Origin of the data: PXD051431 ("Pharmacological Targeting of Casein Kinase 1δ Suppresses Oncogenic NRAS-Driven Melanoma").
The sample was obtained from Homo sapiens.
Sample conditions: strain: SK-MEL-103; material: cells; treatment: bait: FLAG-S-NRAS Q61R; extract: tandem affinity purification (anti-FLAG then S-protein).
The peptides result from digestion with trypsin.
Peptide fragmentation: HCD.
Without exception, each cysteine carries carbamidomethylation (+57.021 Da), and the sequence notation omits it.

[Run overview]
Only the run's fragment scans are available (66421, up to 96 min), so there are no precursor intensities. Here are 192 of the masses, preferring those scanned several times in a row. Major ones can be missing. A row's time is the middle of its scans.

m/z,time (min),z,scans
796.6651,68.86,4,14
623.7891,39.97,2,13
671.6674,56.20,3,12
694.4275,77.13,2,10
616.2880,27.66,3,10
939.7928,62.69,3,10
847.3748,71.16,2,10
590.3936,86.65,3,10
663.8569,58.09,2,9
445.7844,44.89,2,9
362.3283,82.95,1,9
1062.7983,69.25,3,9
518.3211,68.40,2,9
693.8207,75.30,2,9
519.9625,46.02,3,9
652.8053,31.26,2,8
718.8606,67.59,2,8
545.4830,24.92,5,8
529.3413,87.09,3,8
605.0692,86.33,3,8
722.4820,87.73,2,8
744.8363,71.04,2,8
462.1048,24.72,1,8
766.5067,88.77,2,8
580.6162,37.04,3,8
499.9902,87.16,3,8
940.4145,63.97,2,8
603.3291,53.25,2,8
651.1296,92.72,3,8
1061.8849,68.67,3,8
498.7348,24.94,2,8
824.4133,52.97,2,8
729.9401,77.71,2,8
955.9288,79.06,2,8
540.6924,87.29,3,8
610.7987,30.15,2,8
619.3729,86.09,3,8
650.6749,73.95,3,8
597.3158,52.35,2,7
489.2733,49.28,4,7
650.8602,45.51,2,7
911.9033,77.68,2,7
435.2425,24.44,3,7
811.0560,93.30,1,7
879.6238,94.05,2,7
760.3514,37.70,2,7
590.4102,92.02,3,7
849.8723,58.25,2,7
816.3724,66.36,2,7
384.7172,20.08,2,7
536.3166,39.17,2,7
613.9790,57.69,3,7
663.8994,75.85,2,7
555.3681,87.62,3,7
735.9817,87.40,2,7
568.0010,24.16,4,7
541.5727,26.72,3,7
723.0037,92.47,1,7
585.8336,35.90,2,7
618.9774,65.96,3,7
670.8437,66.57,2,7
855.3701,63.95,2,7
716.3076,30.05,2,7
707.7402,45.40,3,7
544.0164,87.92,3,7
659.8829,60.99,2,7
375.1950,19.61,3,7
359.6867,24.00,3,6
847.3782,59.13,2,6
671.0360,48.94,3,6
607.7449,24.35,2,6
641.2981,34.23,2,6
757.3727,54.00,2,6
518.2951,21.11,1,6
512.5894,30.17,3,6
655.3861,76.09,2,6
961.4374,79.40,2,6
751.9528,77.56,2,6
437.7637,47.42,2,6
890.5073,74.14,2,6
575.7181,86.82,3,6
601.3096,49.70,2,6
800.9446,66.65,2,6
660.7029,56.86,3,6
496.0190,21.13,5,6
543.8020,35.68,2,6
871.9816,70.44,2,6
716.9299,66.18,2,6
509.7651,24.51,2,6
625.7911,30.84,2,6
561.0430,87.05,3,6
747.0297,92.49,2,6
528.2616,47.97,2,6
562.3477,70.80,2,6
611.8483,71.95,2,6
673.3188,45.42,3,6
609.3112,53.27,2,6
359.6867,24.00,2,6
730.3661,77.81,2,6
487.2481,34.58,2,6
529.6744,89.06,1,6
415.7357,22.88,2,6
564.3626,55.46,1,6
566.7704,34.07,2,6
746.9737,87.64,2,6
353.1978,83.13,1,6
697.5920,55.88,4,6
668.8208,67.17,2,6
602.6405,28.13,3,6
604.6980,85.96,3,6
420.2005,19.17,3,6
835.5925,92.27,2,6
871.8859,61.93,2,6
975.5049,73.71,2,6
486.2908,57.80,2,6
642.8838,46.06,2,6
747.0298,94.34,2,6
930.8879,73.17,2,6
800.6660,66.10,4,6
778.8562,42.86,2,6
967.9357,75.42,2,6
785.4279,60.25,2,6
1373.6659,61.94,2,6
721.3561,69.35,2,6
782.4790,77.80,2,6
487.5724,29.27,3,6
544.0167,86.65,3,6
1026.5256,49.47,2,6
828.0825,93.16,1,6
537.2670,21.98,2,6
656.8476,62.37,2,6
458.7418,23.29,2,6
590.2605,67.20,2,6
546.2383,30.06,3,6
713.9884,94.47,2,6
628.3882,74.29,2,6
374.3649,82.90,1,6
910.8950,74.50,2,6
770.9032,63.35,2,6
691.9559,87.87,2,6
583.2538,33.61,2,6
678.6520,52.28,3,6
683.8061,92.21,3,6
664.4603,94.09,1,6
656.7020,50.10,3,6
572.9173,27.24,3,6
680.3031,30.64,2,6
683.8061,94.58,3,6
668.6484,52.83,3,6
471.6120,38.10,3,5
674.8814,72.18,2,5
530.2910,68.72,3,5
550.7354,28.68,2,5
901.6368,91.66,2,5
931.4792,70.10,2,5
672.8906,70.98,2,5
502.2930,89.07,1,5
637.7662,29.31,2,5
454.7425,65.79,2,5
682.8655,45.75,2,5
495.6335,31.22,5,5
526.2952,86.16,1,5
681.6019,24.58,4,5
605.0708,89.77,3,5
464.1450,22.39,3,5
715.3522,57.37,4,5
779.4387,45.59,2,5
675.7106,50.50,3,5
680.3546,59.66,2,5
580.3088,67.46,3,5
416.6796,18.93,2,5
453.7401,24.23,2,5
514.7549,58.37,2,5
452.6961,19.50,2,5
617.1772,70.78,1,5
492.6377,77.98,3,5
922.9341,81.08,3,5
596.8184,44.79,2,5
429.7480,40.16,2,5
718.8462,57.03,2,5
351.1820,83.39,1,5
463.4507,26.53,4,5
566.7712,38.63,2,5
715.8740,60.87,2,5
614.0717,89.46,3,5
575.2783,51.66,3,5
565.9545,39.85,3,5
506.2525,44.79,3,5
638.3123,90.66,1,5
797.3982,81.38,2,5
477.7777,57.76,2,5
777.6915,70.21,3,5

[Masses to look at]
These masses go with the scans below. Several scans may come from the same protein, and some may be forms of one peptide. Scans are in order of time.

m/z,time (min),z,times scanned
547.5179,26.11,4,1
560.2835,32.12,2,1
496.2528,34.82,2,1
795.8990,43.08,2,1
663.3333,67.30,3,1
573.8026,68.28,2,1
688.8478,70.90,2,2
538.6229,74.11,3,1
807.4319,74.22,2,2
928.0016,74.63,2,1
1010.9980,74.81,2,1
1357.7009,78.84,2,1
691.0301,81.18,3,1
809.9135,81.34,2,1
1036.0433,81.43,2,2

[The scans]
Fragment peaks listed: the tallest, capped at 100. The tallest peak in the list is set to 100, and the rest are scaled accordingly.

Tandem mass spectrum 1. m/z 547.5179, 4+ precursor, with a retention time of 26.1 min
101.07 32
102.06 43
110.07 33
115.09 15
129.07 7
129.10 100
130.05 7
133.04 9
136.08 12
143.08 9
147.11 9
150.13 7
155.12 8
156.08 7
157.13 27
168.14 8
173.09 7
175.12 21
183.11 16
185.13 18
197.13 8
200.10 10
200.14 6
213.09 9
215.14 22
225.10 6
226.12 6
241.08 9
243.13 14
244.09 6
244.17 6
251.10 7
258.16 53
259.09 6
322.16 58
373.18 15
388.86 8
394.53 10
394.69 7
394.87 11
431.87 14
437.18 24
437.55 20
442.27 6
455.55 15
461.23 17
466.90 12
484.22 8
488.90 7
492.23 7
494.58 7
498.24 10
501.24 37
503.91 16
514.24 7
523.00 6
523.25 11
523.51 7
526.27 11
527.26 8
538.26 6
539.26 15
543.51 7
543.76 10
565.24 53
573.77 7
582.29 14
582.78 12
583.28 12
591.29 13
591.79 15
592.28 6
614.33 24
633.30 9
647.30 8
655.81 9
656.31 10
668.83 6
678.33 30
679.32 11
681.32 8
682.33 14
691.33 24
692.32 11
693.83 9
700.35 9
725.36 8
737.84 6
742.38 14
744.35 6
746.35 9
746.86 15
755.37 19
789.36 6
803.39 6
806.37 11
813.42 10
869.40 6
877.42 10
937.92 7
Best candidate: KALEEETKN[Deamidated]HEAQIQDM[Oxidation]R (95%)
Interpreted peaks: imm. Q (101.07), imm. E (102.06), imm. H (110.07), y1 (175.12), b2-NH3 (183.11), b2 (200.14), y2-CH4SO (258.16), y2 (322.16), y3-CH4SO (373.18), b10(3+) (394.53), y6-H2O(2+) (394.69), b10(3+) iso1 (394.87), y3 (437.18), b11(3+) (437.55), b4 (442.27), b12(3+) (461.23), y4-CH4SO (501.24), b13(3+) (503.91), b9-NH3(2+) (514.24), y4 (565.24), b10-H2O(2+) (582.29), b10-NH3(2+) (582.78), b10-NH3(2+) iso1 (583.28), b10(2+) (591.29), b10(2+) iso1 (591.79), y5-CH4SO (614.33), b11-NH3(2+) (647.30), b11(2+) (655.81), b11(2+) iso1 (656.31), y5 (678.33), b12-H2O(2+) (682.33), b12(2+) (691.33), y11(2+) (693.83), b6 (700.35), y6-CH4SO (742.38), y12(2+) (744.35), b13-H2O(2+) (746.35), b13-NH3(2+) (746.86), b13(2+) (755.37), y6-NH3 (789.36), b14-NH3(2+) (803.39), y6 (806.37), y7-CH4SO (813.42), y7 (877.42), y15(2+) (937.92)

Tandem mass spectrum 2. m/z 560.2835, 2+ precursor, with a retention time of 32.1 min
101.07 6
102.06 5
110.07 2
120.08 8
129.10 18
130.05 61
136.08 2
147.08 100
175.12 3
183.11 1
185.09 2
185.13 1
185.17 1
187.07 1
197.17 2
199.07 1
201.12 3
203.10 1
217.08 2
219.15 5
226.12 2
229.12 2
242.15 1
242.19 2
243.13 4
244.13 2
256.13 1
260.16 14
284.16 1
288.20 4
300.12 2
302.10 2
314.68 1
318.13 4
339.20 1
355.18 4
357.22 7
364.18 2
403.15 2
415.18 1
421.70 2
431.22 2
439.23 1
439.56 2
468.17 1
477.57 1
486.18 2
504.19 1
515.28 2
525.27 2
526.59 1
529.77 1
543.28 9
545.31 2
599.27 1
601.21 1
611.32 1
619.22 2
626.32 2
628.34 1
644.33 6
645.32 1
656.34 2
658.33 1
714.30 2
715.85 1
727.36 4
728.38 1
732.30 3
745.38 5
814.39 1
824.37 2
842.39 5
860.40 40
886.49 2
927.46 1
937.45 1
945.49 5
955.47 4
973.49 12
Best candidate: KLDGETTDLQ (99%)
Interpreted peaks: imm. Q (101.07), imm. E (102.06), y1-NH3 (130.05), y1 (147.08), internal TT-H2O (185.09), internal GE (187.07), internal TD-H2O (199.07), internal LD-CO (201.12), internal TT (203.10), internal TD (217.08), internal LD (229.12), y2-H2O (242.15), b2 (242.19), y2-NH3 (243.13), y2 (260.16), internal TTD-H2O (300.12), internal DGE (302.10), internal TTD (318.13), b3-H2O (339.20), b3 (357.22), b7-H2O(2+) (364.18), internal DGET (403.15), internal LDGE (415.18), b8-H2O(2+) (421.70), internal TTDL (431.22), b5-H2O (525.27), b5 (543.28), b6-H2O (626.32), b6 (644.33), b7-H2O (727.36), b7 (745.38), b8-H2O (842.39), b8 (860.40), a9 (945.49), b9-H2O (955.47), b9 (973.49)

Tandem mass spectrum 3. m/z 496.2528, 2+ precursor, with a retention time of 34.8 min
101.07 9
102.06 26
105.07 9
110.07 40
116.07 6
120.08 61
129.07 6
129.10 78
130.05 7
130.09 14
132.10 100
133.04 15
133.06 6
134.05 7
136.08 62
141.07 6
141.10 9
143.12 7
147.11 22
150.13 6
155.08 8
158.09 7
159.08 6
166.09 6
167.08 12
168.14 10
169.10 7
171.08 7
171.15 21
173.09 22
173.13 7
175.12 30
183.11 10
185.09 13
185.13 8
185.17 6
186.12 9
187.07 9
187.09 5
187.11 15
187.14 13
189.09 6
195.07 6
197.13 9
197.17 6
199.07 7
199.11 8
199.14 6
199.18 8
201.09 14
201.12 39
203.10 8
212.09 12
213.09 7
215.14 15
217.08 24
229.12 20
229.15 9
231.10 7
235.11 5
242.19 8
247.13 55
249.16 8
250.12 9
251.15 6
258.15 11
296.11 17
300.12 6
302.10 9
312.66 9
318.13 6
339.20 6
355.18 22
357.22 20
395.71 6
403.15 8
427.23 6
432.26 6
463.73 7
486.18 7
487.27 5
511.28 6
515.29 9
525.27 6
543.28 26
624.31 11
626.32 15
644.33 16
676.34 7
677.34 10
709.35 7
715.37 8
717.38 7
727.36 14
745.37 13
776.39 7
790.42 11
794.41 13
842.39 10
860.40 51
Compared with scan 2, this peptide measures about 128.06 Da lighter. Recurring here: scan 2's b2, b3, b5, b6, b7 and b8. Shifted by that mass: scan 2's y2 to 132.10 (y1 here).
Best candidate: KLDGETTDL (99%)
Interpreted peaks: imm. E (102.06), y1 (132.10), b4-NH3(2+) (199.11), y2-H2O (229.12), b2 (242.19), y2 (247.13), internal TTD-H2O (300.12), internal DGE (302.10), internal TTD (318.13), b3-H2O (339.20), b3 (357.22), internal DGET (403.15), a5 (515.29), b5-H2O (525.27), b5 (543.28), b6-H2O (626.32), b6 (644.33), a7 (717.38), b7-H2O (727.36), b7 (745.37), b8-H2O (842.39), b8 (860.40)

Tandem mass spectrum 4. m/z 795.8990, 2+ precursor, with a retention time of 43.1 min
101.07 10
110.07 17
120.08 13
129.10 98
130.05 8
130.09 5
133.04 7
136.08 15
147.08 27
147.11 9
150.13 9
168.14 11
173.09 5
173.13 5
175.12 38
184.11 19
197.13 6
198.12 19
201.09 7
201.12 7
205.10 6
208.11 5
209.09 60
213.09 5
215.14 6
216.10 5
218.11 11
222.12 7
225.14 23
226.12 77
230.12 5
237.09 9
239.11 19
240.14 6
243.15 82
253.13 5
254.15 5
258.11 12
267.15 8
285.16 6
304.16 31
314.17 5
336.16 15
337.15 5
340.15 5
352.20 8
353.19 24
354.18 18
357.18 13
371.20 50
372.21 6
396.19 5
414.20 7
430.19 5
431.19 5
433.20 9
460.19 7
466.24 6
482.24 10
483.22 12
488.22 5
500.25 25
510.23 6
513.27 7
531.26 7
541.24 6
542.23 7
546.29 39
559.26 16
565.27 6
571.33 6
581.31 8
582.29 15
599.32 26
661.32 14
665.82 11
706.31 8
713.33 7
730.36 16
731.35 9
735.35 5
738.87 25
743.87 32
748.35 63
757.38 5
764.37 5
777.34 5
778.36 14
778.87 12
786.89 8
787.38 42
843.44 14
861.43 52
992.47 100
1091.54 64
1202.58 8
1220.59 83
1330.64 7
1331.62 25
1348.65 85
Best candidate: NKQEVMISDLEER (99%)
Interpreted peaks: imm. Q (101.07), internal IS-CO (173.13), y1 (175.12), internal IS (201.12), b2-H2O (225.14), b2-NH3 (226.12), internal QE-CO (230.12), b2 (243.15), internal QE (258.11), y2 (304.16), b3-H2O (353.19), b3-NH3 (354.18), internal QEV (357.18), b3 (371.20), y3 (433.20), b4-H2O (482.24), b4-NH3 (483.22), internal QEVM (488.22), b4 (500.25), y4 (546.29), b5-H2O (581.31), b5-NH3 (582.29), b5 (599.32), y5 (661.32), y11-H2O(2+) (665.82), b6-NH3 (713.33), b6 (730.36), y12(2+) (738.87), y6 (748.35), p-H2O(2+) (786.89), p-NH3(2+) (787.38), b7 (843.44), y7 (861.43), y8 (992.47), y9 (1091.54), y10-H2O (1202.58), y10 (1220.59), y11-H2O (1330.64), y11-NH3 (1331.62), y11 (1348.65)

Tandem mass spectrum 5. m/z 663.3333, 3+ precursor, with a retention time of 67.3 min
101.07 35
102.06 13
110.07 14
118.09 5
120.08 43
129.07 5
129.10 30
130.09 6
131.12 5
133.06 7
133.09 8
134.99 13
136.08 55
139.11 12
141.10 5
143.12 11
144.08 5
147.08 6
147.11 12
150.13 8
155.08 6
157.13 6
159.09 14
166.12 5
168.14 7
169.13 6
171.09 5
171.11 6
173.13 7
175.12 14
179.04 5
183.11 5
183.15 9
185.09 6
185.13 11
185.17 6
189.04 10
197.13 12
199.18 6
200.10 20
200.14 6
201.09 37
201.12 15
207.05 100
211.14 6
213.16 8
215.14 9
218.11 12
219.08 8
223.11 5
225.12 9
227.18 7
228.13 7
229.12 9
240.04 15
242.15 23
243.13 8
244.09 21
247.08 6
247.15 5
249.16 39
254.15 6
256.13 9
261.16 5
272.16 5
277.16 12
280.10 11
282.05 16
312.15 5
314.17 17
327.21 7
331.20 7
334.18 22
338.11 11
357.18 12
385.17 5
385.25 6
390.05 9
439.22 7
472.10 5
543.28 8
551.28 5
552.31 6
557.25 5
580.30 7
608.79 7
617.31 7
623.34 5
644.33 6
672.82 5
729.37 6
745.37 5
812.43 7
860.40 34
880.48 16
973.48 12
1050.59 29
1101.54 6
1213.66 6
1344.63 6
Relative to scan 2, the neutral mass is about 868.43 Da heavier. Shared peaks include scan 2's b5, b6, b7, b8 and b9.
Best candidate: KLDGETTDLQDQIAELQA (90%)
Interpreted peaks: imm. Q (101.07), imm. E (102.06), y2-H2O (200.10), y2-NH3 (201.09), y2 (218.11), y3-NH3 (314.17), y3 (331.20), b5 (543.28), b10(2+) (551.28), b11(2+) (608.79), b6 (644.33), b12(2+) (672.82), b13(2+) (729.37), b7 (745.37), b8 (860.40), b9 (973.48), b10 (1101.54), b12 (1344.63)

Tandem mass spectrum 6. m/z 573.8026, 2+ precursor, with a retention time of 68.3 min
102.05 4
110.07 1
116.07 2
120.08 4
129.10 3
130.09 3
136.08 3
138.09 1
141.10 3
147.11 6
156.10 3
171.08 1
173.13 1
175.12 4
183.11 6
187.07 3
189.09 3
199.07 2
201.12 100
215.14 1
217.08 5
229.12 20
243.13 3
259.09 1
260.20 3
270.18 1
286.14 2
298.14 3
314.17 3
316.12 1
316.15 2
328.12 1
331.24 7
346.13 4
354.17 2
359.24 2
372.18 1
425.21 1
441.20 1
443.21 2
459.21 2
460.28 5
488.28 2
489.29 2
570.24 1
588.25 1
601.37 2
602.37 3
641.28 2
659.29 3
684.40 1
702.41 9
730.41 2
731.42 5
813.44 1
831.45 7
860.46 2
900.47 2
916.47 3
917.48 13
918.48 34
Best candidate: DLSEELEALK (99%)
Interpreted peaks: imm. E (102.05), y1-H2O (129.10), y1-NH3 (130.09), y1 (147.11), internal SE-CO (189.09), internal SE-H2O (199.07), a2 (201.12), internal EL-CO (215.14), internal SE (217.08), b2 (229.12), internal EL (243.13), internal EE (259.09), y2 (260.20), b3-H2O (298.14), internal LEA (314.17), b3 (316.15), internal SEE-H2O (328.12), y3 (331.24), internal SEE (346.13), internal EEL-H2O (354.17), internal EEL (372.18), internal ELEA (443.21), internal LSEE (459.21), y4 (460.28), y6-H2O (684.40), y6 (702.41), y7-H2O (813.44), y7 (831.45), y8-H2O (900.47), y8 (918.48)

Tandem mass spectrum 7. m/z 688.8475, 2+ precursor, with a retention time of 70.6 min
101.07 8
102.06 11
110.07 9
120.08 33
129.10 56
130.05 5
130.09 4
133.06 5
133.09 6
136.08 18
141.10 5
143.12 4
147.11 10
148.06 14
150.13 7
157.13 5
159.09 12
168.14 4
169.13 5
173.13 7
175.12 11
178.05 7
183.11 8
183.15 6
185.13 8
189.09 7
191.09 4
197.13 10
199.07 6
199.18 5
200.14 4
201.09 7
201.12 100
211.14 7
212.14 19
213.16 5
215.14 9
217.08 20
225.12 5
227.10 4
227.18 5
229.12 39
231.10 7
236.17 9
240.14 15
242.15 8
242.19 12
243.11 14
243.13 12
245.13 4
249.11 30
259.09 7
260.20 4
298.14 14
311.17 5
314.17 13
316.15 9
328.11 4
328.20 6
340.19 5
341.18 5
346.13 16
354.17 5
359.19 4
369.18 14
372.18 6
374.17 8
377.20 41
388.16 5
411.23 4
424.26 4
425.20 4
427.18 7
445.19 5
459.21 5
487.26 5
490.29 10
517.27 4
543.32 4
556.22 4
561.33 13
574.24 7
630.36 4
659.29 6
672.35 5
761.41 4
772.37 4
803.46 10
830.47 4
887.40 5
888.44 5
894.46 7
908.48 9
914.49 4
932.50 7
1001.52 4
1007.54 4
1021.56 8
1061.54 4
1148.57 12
Relative to scan 6, this peptide measures about 230.09 Da heavier. The peaks in common include scan 6's b2 and b3. Moved by the same mass: scan 6's y1 to 377.20 (y3 here), y2 to 490.29 (y4 here), y3 to 561.33 (y5 here), y6 to 932.50 (y8 here), y7 to 1061.54 (y9 here).
Best candidate: DLSEELEALKTE (99%)
Interpreted peaks: imm. E (102.06), y1-H2O (130.05), y1 (148.06), a2 (201.12), b2 (229.12), y2-H2O (231.10), y2 (249.11), b3-H2O (298.14), internal LEA (314.17), b3 (316.15), internal SEE-H2O (328.11), internal SEE (346.13), internal EEL-H2O (354.17), y3-H2O (359.19), internal EEL (372.18), y3 (377.20), b4-H2O (427.18), b4 (445.19), y4 (490.29), y5-H2O (543.32), b5-H2O (556.22), y5 (561.33), b5 (574.24), y7 (803.46), b8 (887.40), y8-H2O (914.49), y8 (932.50), y9 (1061.54), y10 (1148.57)

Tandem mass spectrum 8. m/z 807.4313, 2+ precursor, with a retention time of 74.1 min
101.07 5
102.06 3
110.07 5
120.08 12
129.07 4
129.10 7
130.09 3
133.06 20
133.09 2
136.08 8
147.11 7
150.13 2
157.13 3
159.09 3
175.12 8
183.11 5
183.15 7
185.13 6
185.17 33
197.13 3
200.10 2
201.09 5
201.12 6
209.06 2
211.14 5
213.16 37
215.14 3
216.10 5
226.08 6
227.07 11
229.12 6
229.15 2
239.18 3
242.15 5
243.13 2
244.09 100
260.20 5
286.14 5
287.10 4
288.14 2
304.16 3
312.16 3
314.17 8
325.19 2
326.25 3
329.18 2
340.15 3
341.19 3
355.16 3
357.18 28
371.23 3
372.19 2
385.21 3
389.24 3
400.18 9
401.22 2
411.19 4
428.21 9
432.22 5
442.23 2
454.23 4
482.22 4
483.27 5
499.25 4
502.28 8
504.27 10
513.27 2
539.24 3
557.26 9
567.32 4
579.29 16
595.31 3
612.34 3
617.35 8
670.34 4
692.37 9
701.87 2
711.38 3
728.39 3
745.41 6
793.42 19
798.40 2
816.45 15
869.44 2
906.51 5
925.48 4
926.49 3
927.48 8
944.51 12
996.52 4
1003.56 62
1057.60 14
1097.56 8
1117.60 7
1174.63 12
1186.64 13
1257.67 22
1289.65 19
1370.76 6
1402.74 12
Best candidate: DQIAELQAQIDELK (99%)
Interpreted peaks: imm. Q (101.07), imm. E (102.06), y1-H2O (129.10), y1-NH3 (130.09), y1 (147.11), internal IA-CO (157.13), internal IA (185.13), internal QA (200.10), internal AE (201.09), internal ID-CO (201.12), internal EL-CO (215.14), a2 (216.10), b2-H2O (226.08), b2-NH3 (227.07), internal ID (229.12), internal QI (242.15), internal EL (243.13), b2 (244.09), y2 (260.20), internal IAE (314.17), a3 (329.18), b3-NH3 (340.15), b3 (357.18), y3-H2O (371.23), y3 (389.24), b4-NH3 (411.19), b4 (428.21), internal QIAE (442.23), y4 (504.27), b5-H2O (539.24), b5 (557.26), y5 (617.35), b6 (670.34), y6-NH3 (728.39), y6 (745.41), b7 (798.40), y7 (816.45), b8 (869.44), y8-H2O (926.49), y8-NH3 (927.48), y8 (944.51), y9 (1057.60), y10 (1186.64), y11 (1257.67), y12 (1370.76)

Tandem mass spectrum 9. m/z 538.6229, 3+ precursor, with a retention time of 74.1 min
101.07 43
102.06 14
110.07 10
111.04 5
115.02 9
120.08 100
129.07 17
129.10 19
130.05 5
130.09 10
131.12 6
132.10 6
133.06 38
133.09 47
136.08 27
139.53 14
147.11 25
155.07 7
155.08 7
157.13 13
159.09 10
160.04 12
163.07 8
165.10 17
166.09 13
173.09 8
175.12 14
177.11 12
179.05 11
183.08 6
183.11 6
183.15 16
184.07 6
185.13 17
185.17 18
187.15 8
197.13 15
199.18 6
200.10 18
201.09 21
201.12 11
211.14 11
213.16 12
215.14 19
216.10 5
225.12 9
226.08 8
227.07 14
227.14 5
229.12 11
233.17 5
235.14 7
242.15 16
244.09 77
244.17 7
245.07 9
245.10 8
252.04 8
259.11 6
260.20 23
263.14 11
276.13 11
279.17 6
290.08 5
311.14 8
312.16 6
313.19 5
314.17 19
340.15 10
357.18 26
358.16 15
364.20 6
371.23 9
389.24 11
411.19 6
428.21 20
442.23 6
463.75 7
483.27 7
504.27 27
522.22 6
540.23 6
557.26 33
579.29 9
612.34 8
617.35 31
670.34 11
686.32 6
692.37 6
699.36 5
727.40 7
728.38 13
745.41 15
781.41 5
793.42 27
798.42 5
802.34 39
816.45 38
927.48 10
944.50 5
The same neutral mass as scan 8, in a different charge state and at about the same time. Recurring here: that scan's y1, y2, y3, y4, y5, y6, y7 and y8.
Best candidate: DQIAELQAQIDELK (99%)
Interpreted peaks: imm. Q (101.07), imm. E (102.06), y1-H2O (129.10), y1-NH3 (130.09), y1 (147.11), a2 (216.10), b2-H2O (226.08), b2-NH3 (227.07), b2 (244.09), y2 (260.20), internal IAE (314.17), b3-NH3 (340.15), b3 (357.18), internal IDE (358.16), y6-H2O(2+) (364.20), y3-H2O (371.23), y3 (389.24), b4-NH3 (411.19), b4 (428.21), internal QIAE (442.23), y8-H2O(2+) (463.75), y4 (504.27), b5-NH3 (540.23), b5 (557.26), y5 (617.35), b6 (670.34), y6-H2O (727.40), y6-NH3 (728.38), y6 (745.41), y7 (816.45), y8-NH3 (927.48), y8 (944.50)

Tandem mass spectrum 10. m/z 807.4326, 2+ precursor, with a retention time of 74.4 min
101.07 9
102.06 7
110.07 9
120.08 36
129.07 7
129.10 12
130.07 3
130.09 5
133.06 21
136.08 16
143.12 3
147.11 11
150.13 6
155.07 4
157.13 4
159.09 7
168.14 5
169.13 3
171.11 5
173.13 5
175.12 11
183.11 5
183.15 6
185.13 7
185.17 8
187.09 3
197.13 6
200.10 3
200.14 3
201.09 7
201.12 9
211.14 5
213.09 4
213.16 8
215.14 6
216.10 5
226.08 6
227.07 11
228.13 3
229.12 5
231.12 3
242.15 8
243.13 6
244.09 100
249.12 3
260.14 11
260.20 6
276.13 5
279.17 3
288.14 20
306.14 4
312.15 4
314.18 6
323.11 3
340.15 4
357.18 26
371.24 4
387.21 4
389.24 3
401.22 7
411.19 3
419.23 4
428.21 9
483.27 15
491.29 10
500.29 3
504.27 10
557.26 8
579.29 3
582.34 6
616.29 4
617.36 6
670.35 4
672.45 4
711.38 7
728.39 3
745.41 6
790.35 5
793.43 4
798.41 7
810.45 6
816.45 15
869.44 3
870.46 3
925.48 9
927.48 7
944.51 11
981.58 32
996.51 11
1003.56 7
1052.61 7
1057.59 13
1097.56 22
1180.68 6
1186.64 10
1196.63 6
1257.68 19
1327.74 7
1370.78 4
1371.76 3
Same precursor as scan 8 and at about the same time. Recurring here: scan 8's y4, y5, y6, y7, y8, y9, y10 and y11.
Best candidate: DQIAELQAQIDELK (99%)
Interpreted peaks: imm. Q (101.07), imm. E (102.06), y1-H2O (129.10), y1-NH3 (130.09), y1 (147.11), a2 (216.10), b2-H2O (226.08), b2-NH3 (227.07), b2 (244.09), y2 (260.20), b3-NH3 (340.15), b3 (357.18), y3 (389.24), b4-NH3 (411.19), b4 (428.21), y4 (504.27), b5 (557.26), y5 (617.36), y6 (745.41), b7 (798.41), y7 (816.45), b8 (869.44), y8-NH3 (927.48), y8 (944.51), y9 (1057.59), y10 (1186.64), y11 (1257.68)

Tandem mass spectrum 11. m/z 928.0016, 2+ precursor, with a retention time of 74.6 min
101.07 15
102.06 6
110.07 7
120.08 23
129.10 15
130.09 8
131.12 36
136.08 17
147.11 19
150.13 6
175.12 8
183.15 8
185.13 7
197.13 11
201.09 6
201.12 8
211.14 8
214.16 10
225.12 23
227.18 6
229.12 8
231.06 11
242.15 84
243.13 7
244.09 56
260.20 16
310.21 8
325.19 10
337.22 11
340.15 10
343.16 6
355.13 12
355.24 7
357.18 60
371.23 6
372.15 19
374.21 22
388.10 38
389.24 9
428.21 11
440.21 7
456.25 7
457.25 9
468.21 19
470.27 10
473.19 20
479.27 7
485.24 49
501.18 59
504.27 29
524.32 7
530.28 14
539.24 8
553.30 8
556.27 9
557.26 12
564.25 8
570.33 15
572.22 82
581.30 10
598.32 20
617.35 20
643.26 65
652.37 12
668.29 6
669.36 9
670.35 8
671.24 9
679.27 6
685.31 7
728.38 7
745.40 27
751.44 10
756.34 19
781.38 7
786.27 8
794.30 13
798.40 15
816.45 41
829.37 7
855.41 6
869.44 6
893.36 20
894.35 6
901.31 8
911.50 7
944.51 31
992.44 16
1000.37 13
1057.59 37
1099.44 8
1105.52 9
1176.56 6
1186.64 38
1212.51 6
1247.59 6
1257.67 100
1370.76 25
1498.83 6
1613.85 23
Relative to scan 10, the neutral mass is about 241.14 Da heavier. The peaks in common include that scan's y4, y5, y6, y7, y8, y9, y10 and y11. Shifted by that mass: scan 10's b2 to 485.24 (b4 here), b3 to 598.32 (b5 here), b4 to 669.36 (b6 here), b5 to 798.40 (b7 here).
Best candidate: LQDQIAELQAQIDELK (99%)
Interpreted peaks: imm. Q (101.07), imm. E (102.06), y1-H2O (129.10), y1-NH3 (130.09), y1 (147.11), internal IA (185.13), internal AE (201.09), internal ID-CO (201.12), a2 (214.16), b2-NH3 (225.12), internal ID (229.12), b2 (242.15), internal EL (243.13), internal QD (244.09), y2 (260.20), b3-NH3 (340.15), b3 (357.18), y3-H2O (371.23), internal QDQ (372.15), y3 (389.24), internal DQIA (428.21), a4 (457.25), b4-NH3 (468.21), b4 (485.24), y4 (504.27), a5 (570.33), b5-NH3 (581.30), b5 (598.32), y5 (617.35), b6 (669.36), y6-NH3 (728.38), y6 (745.40), b7-NH3 (781.38), b7 (798.40), y7 (816.45), b8 (911.50), y8 (944.51), y9 (1057.59), y10 (1186.64), y11 (1257.67), y12 (1370.76), y13 (1498.83), y14 (1613.85)

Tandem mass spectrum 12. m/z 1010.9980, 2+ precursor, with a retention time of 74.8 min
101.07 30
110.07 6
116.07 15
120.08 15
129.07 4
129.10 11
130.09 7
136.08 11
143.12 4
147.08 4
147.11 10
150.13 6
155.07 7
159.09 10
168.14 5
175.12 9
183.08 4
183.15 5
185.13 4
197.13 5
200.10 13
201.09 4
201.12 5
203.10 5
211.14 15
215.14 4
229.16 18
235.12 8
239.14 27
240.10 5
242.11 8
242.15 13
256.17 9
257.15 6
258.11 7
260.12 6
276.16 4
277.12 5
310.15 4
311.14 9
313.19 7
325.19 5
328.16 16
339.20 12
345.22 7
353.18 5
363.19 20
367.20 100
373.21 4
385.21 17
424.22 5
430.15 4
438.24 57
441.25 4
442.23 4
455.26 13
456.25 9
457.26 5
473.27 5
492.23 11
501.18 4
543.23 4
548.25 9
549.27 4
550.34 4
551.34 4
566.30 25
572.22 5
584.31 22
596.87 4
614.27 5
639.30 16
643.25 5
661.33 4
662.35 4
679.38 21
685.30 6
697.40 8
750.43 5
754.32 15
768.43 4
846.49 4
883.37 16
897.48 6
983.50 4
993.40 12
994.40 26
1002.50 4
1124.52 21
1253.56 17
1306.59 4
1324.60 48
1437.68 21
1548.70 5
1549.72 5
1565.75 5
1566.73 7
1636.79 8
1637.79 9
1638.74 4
Best candidate: E[Methyl]LQAQIAELQEDFESEK (90%)
Interpreted peaks: imm. Q (101.07), a1 (116.07), imm. F (120.08), y1-H2O (129.10), y1-NH3 (130.09), y1 (147.11), internal AE-H2O (183.08), internal IA (185.13), internal QA (200.10), internal AE (201.09), a2 (229.16), b2-H2O (239.14), internal QE-H2O (240.10), internal LQ (242.15), b2 (257.15), internal QE (258.11), y2 (276.16), internal FE (277.12), internal LQA (313.19), internal QAQ (328.16), y3 (363.19), b3-H2O (367.20), b3 (385.21), b4-H2O (438.24), internal LQAQ (441.25), internal QIAE (442.23), b4 (456.25), y4 (492.23), b5-H2O (566.30), b5 (584.31), y5 (639.30), b6-H2O (679.38), b6 (697.40), b7-H2O (750.43), y6 (754.32), b7 (768.43), y7 (883.37), b8 (897.48), y8-NH3 (994.40), y9 (1124.52), y10 (1253.56), y11-H2O (1306.59), y11 (1324.60), y12 (1437.68), y13-NH3 (1548.70), y13 (1565.75), y14 (1636.79), y14 iso1 (1637.79)

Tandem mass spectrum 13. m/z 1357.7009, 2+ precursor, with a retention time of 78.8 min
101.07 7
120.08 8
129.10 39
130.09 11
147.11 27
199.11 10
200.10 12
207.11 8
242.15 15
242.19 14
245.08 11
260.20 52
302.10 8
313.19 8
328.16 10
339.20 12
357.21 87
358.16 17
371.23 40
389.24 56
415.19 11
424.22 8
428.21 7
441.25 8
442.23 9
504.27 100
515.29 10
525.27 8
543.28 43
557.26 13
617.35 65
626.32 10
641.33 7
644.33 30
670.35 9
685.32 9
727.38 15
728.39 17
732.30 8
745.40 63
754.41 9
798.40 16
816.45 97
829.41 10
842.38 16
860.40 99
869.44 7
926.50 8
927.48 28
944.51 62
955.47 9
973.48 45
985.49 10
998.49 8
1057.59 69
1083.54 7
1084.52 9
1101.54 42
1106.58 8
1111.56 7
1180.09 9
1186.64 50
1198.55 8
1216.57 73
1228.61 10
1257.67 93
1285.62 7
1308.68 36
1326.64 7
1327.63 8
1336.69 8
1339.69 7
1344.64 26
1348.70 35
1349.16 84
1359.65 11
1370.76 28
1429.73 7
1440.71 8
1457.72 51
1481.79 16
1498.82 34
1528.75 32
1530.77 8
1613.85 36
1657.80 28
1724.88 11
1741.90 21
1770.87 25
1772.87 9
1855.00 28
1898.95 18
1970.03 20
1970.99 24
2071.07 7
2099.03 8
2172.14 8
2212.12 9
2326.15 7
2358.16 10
Compared with scan 5, the neutral mass is about 726.41 Da heavier. The peaks in common include scan 5's b5, b6, b8, b9, b10 and b12. Moved by the same mass: scan 5's y2 to 944.51 (y8 here), y3 to 1057.59 (y9 here).
Best candidate: KLDGETTDLQDQIAELQAQIDELK (99%)
Interpreted peaks: imm. Q (101.07), y1-H2O (129.10), y1-NH3 (130.09), y1 (147.11), internal QA (200.10), internal LQ (242.15), b2 (242.19), internal DE (245.08), y2 (260.20), internal DGE (302.10), internal QIA (313.19), internal QAQ (328.16), b3-H2O (339.20), b3 (357.21), internal IDE (358.16), y3-H2O (371.23), y3 (389.24), internal DQIA (428.21), internal LQAQ (441.25), internal QIAE (442.23), y4 (504.27), a5 (515.29), b5-H2O (525.27), b5 (543.28), y5 (617.35), b6-H2O (626.32), b6 (644.33), y6-NH3 (728.39), y6 (745.40), y7 (816.45), b15(2+) (829.41), b8-H2O (842.38), b8 (860.40), y8-H2O (926.50), y8-NH3 (927.48), y8 (944.51), b9-H2O (955.47), b9 (973.48), b18(2+) (985.49), y9 (1057.59), b10-H2O (1083.54), b10-NH3 (1084.52), b10 (1101.54), y10 (1186.64), b11-H2O (1198.55), b11 (1216.57), y11 (1257.67), b12 (1344.64), p-H2O(2+) (1348.70), p-NH3(2+) (1349.16), y12 (1370.76), a13 (1429.73), b13-NH3 (1440.71), b13 (1457.72), y13-NH3 (1481.79), y13 (1498.82), b14 (1528.75), y14 (1613.85), b15 (1657.80), y15-NH3 (1724.88), y15 (1741.90), b16 (1770.87), y16 (1855.00), b17 (1898.95), y17 (1970.03), y18 (2071.07), b21 (2326.15), y21 (2358.16)

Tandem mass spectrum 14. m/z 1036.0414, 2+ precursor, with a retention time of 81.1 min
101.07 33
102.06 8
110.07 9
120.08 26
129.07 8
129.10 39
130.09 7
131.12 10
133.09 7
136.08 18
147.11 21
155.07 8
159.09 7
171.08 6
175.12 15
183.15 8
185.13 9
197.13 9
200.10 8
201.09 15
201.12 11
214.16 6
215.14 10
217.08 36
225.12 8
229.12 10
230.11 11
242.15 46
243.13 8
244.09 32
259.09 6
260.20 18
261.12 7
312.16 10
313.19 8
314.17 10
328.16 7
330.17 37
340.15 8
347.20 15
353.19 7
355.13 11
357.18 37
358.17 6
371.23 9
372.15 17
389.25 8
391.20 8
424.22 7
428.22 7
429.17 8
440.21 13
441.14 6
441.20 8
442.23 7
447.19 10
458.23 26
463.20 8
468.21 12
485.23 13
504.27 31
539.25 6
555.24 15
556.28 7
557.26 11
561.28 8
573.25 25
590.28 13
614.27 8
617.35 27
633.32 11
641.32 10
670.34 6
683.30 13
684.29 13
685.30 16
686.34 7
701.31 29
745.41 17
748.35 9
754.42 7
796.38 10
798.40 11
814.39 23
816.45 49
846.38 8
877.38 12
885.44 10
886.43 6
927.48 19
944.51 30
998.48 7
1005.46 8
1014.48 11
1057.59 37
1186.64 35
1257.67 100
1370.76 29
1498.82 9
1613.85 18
Against scan 11, this peptide measures about 216.08 Da heavier. Shared peaks include scan 11's y7, y8, y9, y10, y11, y12, y13 and y14. Shifted by that mass: scan 11's b2 to 458.23 (b4 here), b3 to 573.25 (b5 here), b4 to 701.31 (b6 here), b5 to 814.39 (b7 here), b6 to 885.44 (b8 here).
Best candidate: TDLQDQIAELQAQIDELK (99%)
Interpreted peaks: imm. Q (101.07), imm. E (102.06), y1-H2O (129.10), y1-NH3 (130.09), y1 (147.11), internal IA (185.13), internal QA (200.10), internal AE (201.09), internal DL-CO (201.12), internal LQ-CO (214.16), b2 (217.08), internal DL (229.12), internal LQ (242.15), internal QD (244.09), y2 (260.20), b3-H2O (312.16), internal QIA (313.19), internal IAE (314.17), internal QAQ (328.16), b3 (330.17), internal DLQ (357.18), y3-H2O (371.23), internal QDQ (372.15), internal DQIA (428.22), b4-H2O (440.21), b4-NH3 (441.20), internal QIAE (442.23), b4 (458.23), internal LQDQ (485.23), y4 (504.27), b5-H2O (555.24), b5 (573.25), y5 (617.35), b6-H2O (683.30), b6-NH3 (684.29), b6 (701.31), y6 (745.41), b7-H2O (796.38), b7 (814.39), y7 (816.45), b8 (885.44), y8-NH3 (927.48), y8 (944.51), b9 (1014.48), y9 (1057.59), y10 (1186.64), y11 (1257.67), y12 (1370.76), y13 (1498.82), y14 (1613.85)

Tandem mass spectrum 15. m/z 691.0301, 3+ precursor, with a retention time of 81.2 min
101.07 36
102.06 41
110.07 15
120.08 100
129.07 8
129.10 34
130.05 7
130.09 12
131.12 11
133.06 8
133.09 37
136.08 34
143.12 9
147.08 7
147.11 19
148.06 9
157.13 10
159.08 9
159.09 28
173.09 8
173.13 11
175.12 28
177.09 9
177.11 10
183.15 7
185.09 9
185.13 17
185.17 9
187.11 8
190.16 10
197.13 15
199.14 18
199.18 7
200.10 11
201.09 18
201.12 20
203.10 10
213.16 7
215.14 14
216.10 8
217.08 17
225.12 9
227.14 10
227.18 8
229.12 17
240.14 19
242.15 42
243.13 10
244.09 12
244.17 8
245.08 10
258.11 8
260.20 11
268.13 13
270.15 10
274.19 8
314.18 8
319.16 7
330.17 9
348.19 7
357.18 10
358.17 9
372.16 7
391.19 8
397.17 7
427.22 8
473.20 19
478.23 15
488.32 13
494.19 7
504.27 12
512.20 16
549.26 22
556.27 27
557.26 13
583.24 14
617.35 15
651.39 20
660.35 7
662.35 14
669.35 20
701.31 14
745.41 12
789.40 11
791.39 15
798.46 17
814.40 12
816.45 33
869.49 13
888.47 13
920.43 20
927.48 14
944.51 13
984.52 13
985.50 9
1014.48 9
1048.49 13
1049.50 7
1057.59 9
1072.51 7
Same neutral mass as scan 14, at another charge and at about the same time. Recurring here: scan 14's y1, y2, y4, y5, y6, y7, y8 and y9.
Best candidate: TDLQDQIAELQAQIDELK (90%)
Interpreted peaks: imm. Q (101.07), imm. E (102.06), y1-H2O (129.10), y1-NH3 (130.09), y1 (147.11), b2 (217.08), y2 (260.20), b3 (330.17), y4 (504.27), y5 (617.35), b6 (701.31), y6 (745.41), b7 (814.40), y7 (816.45), y8-NH3 (927.48), y8 (944.51), y17(2+) (985.50), b9 (1014.48), y9 (1057.59)

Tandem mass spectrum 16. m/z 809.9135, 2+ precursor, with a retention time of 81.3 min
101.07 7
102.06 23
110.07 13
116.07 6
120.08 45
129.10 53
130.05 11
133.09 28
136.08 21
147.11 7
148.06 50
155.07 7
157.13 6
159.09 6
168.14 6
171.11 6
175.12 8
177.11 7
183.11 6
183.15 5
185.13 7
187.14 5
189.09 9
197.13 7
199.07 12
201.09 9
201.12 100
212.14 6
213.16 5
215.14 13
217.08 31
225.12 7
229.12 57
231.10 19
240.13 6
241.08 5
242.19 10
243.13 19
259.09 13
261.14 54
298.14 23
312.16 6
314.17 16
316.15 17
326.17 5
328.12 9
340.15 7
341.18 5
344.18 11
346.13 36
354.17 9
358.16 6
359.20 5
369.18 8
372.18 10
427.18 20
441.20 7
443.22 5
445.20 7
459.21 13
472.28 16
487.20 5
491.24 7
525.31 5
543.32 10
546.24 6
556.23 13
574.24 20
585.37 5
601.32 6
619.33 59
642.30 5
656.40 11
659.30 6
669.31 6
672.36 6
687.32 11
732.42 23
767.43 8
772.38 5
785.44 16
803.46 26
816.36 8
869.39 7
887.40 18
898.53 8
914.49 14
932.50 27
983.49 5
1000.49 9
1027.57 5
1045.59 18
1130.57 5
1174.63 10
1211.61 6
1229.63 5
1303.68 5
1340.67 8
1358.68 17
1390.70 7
Against scan 7, the neutral mass is about 242.13 Da heavier. The peaks in common include scan 7's b2, b3, b4, b5, b8 and y1. Moved by the same mass: that scan's y2 to 491.24 (y4 here), y3 to 619.33 (y5 here), y4 to 732.42 (y6 here), y5 to 803.46 (y7 here), y7 to 1045.59 (y9 here).
Best candidate: DLSEELEALKTELE (99%)
Interpreted peaks: imm. E (102.06), y1-H2O (130.05), y1 (148.06), internal AL-CO (157.13), internal AL (185.13), internal SE-CO (189.09), internal SE-H2O (199.07), internal EA (201.09), a2 (201.12), internal SE (217.08), b2 (229.12), internal TE (231.10), internal EE-H2O (241.08), internal LK (242.19), y2-H2O (243.13), internal EE (259.09), y2 (261.14), b3-H2O (298.14), internal LEA (314.17), b3 (316.15), internal TEL-H2O (326.17), internal SEE-H2O (328.12), internal TEL (344.18), internal SEE (346.13), y3-H2O (372.18), b4-H2O (427.18), internal ELEA (443.22), b4 (445.20), internal LSEE (459.21), internal LKTE (472.28), y4 (491.24), a5 (546.24), b5-H2O (556.23), b5 (574.24), y5-H2O (601.32), y5 (619.33), b6-H2O (669.31), b6 (687.32), y6 (732.42), y7-H2O (785.44), y7 (803.46), b7 (816.36), b8-H2O (869.39), b8 (887.40), y8-H2O (914.49), y8 (932.50), b9 (1000.49), y9-H2O (1027.57), y9 (1045.59), y10 (1174.63), b11-H2O (1211.61), b11 (1229.63), y11 (1303.68), b12-H2O (1340.67), b12 (1358.68), y12 (1390.70)

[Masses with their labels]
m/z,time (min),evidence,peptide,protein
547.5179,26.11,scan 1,KALEEETKN[Deamidated]HEAQIQDM[Oxidation]R,MYH10
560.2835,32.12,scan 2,KLDGETTDLQ,MYH10
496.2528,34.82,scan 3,KLDGETTDL,MYH10
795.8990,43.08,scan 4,NKQEVMISDLEER,MYH10
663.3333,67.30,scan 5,KLDGETTDLQDQIAELQA,MYH10
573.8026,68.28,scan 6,DLSEELEALK,MYH10
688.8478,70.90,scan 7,DLSEELEALKTE,MYH10
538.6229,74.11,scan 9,DQIAELQAQIDELK,MYH10
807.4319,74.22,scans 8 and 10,DQIAELQAQIDELK,MYH10
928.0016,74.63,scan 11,LQDQIAELQAQIDELK,MYH10
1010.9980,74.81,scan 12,E[Methyl]LQAQIAELQEDFESEK,MYH10
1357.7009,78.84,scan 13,KLDGETTDLQDQIAELQAQIDELK,MYH10
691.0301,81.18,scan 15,TDLQDQIAELQAQIDELK,MYH10
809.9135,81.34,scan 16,DLSEELEALKTELE,MYH10
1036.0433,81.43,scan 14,TDLQDQIAELQAQIDELK,MYH10

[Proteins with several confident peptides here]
- Scans 1, 2, 3, 4, 5, 6, 7, 8, 9, 10, 11, 12, 13, 14, 15 and 16: 13 peptides of Myosin-10 (MYH10, P35580). These scans cover residues 1030-1042, 1059-1082, 1115-1131, 1143-1156 and 1181-1198 of its 1976 residues.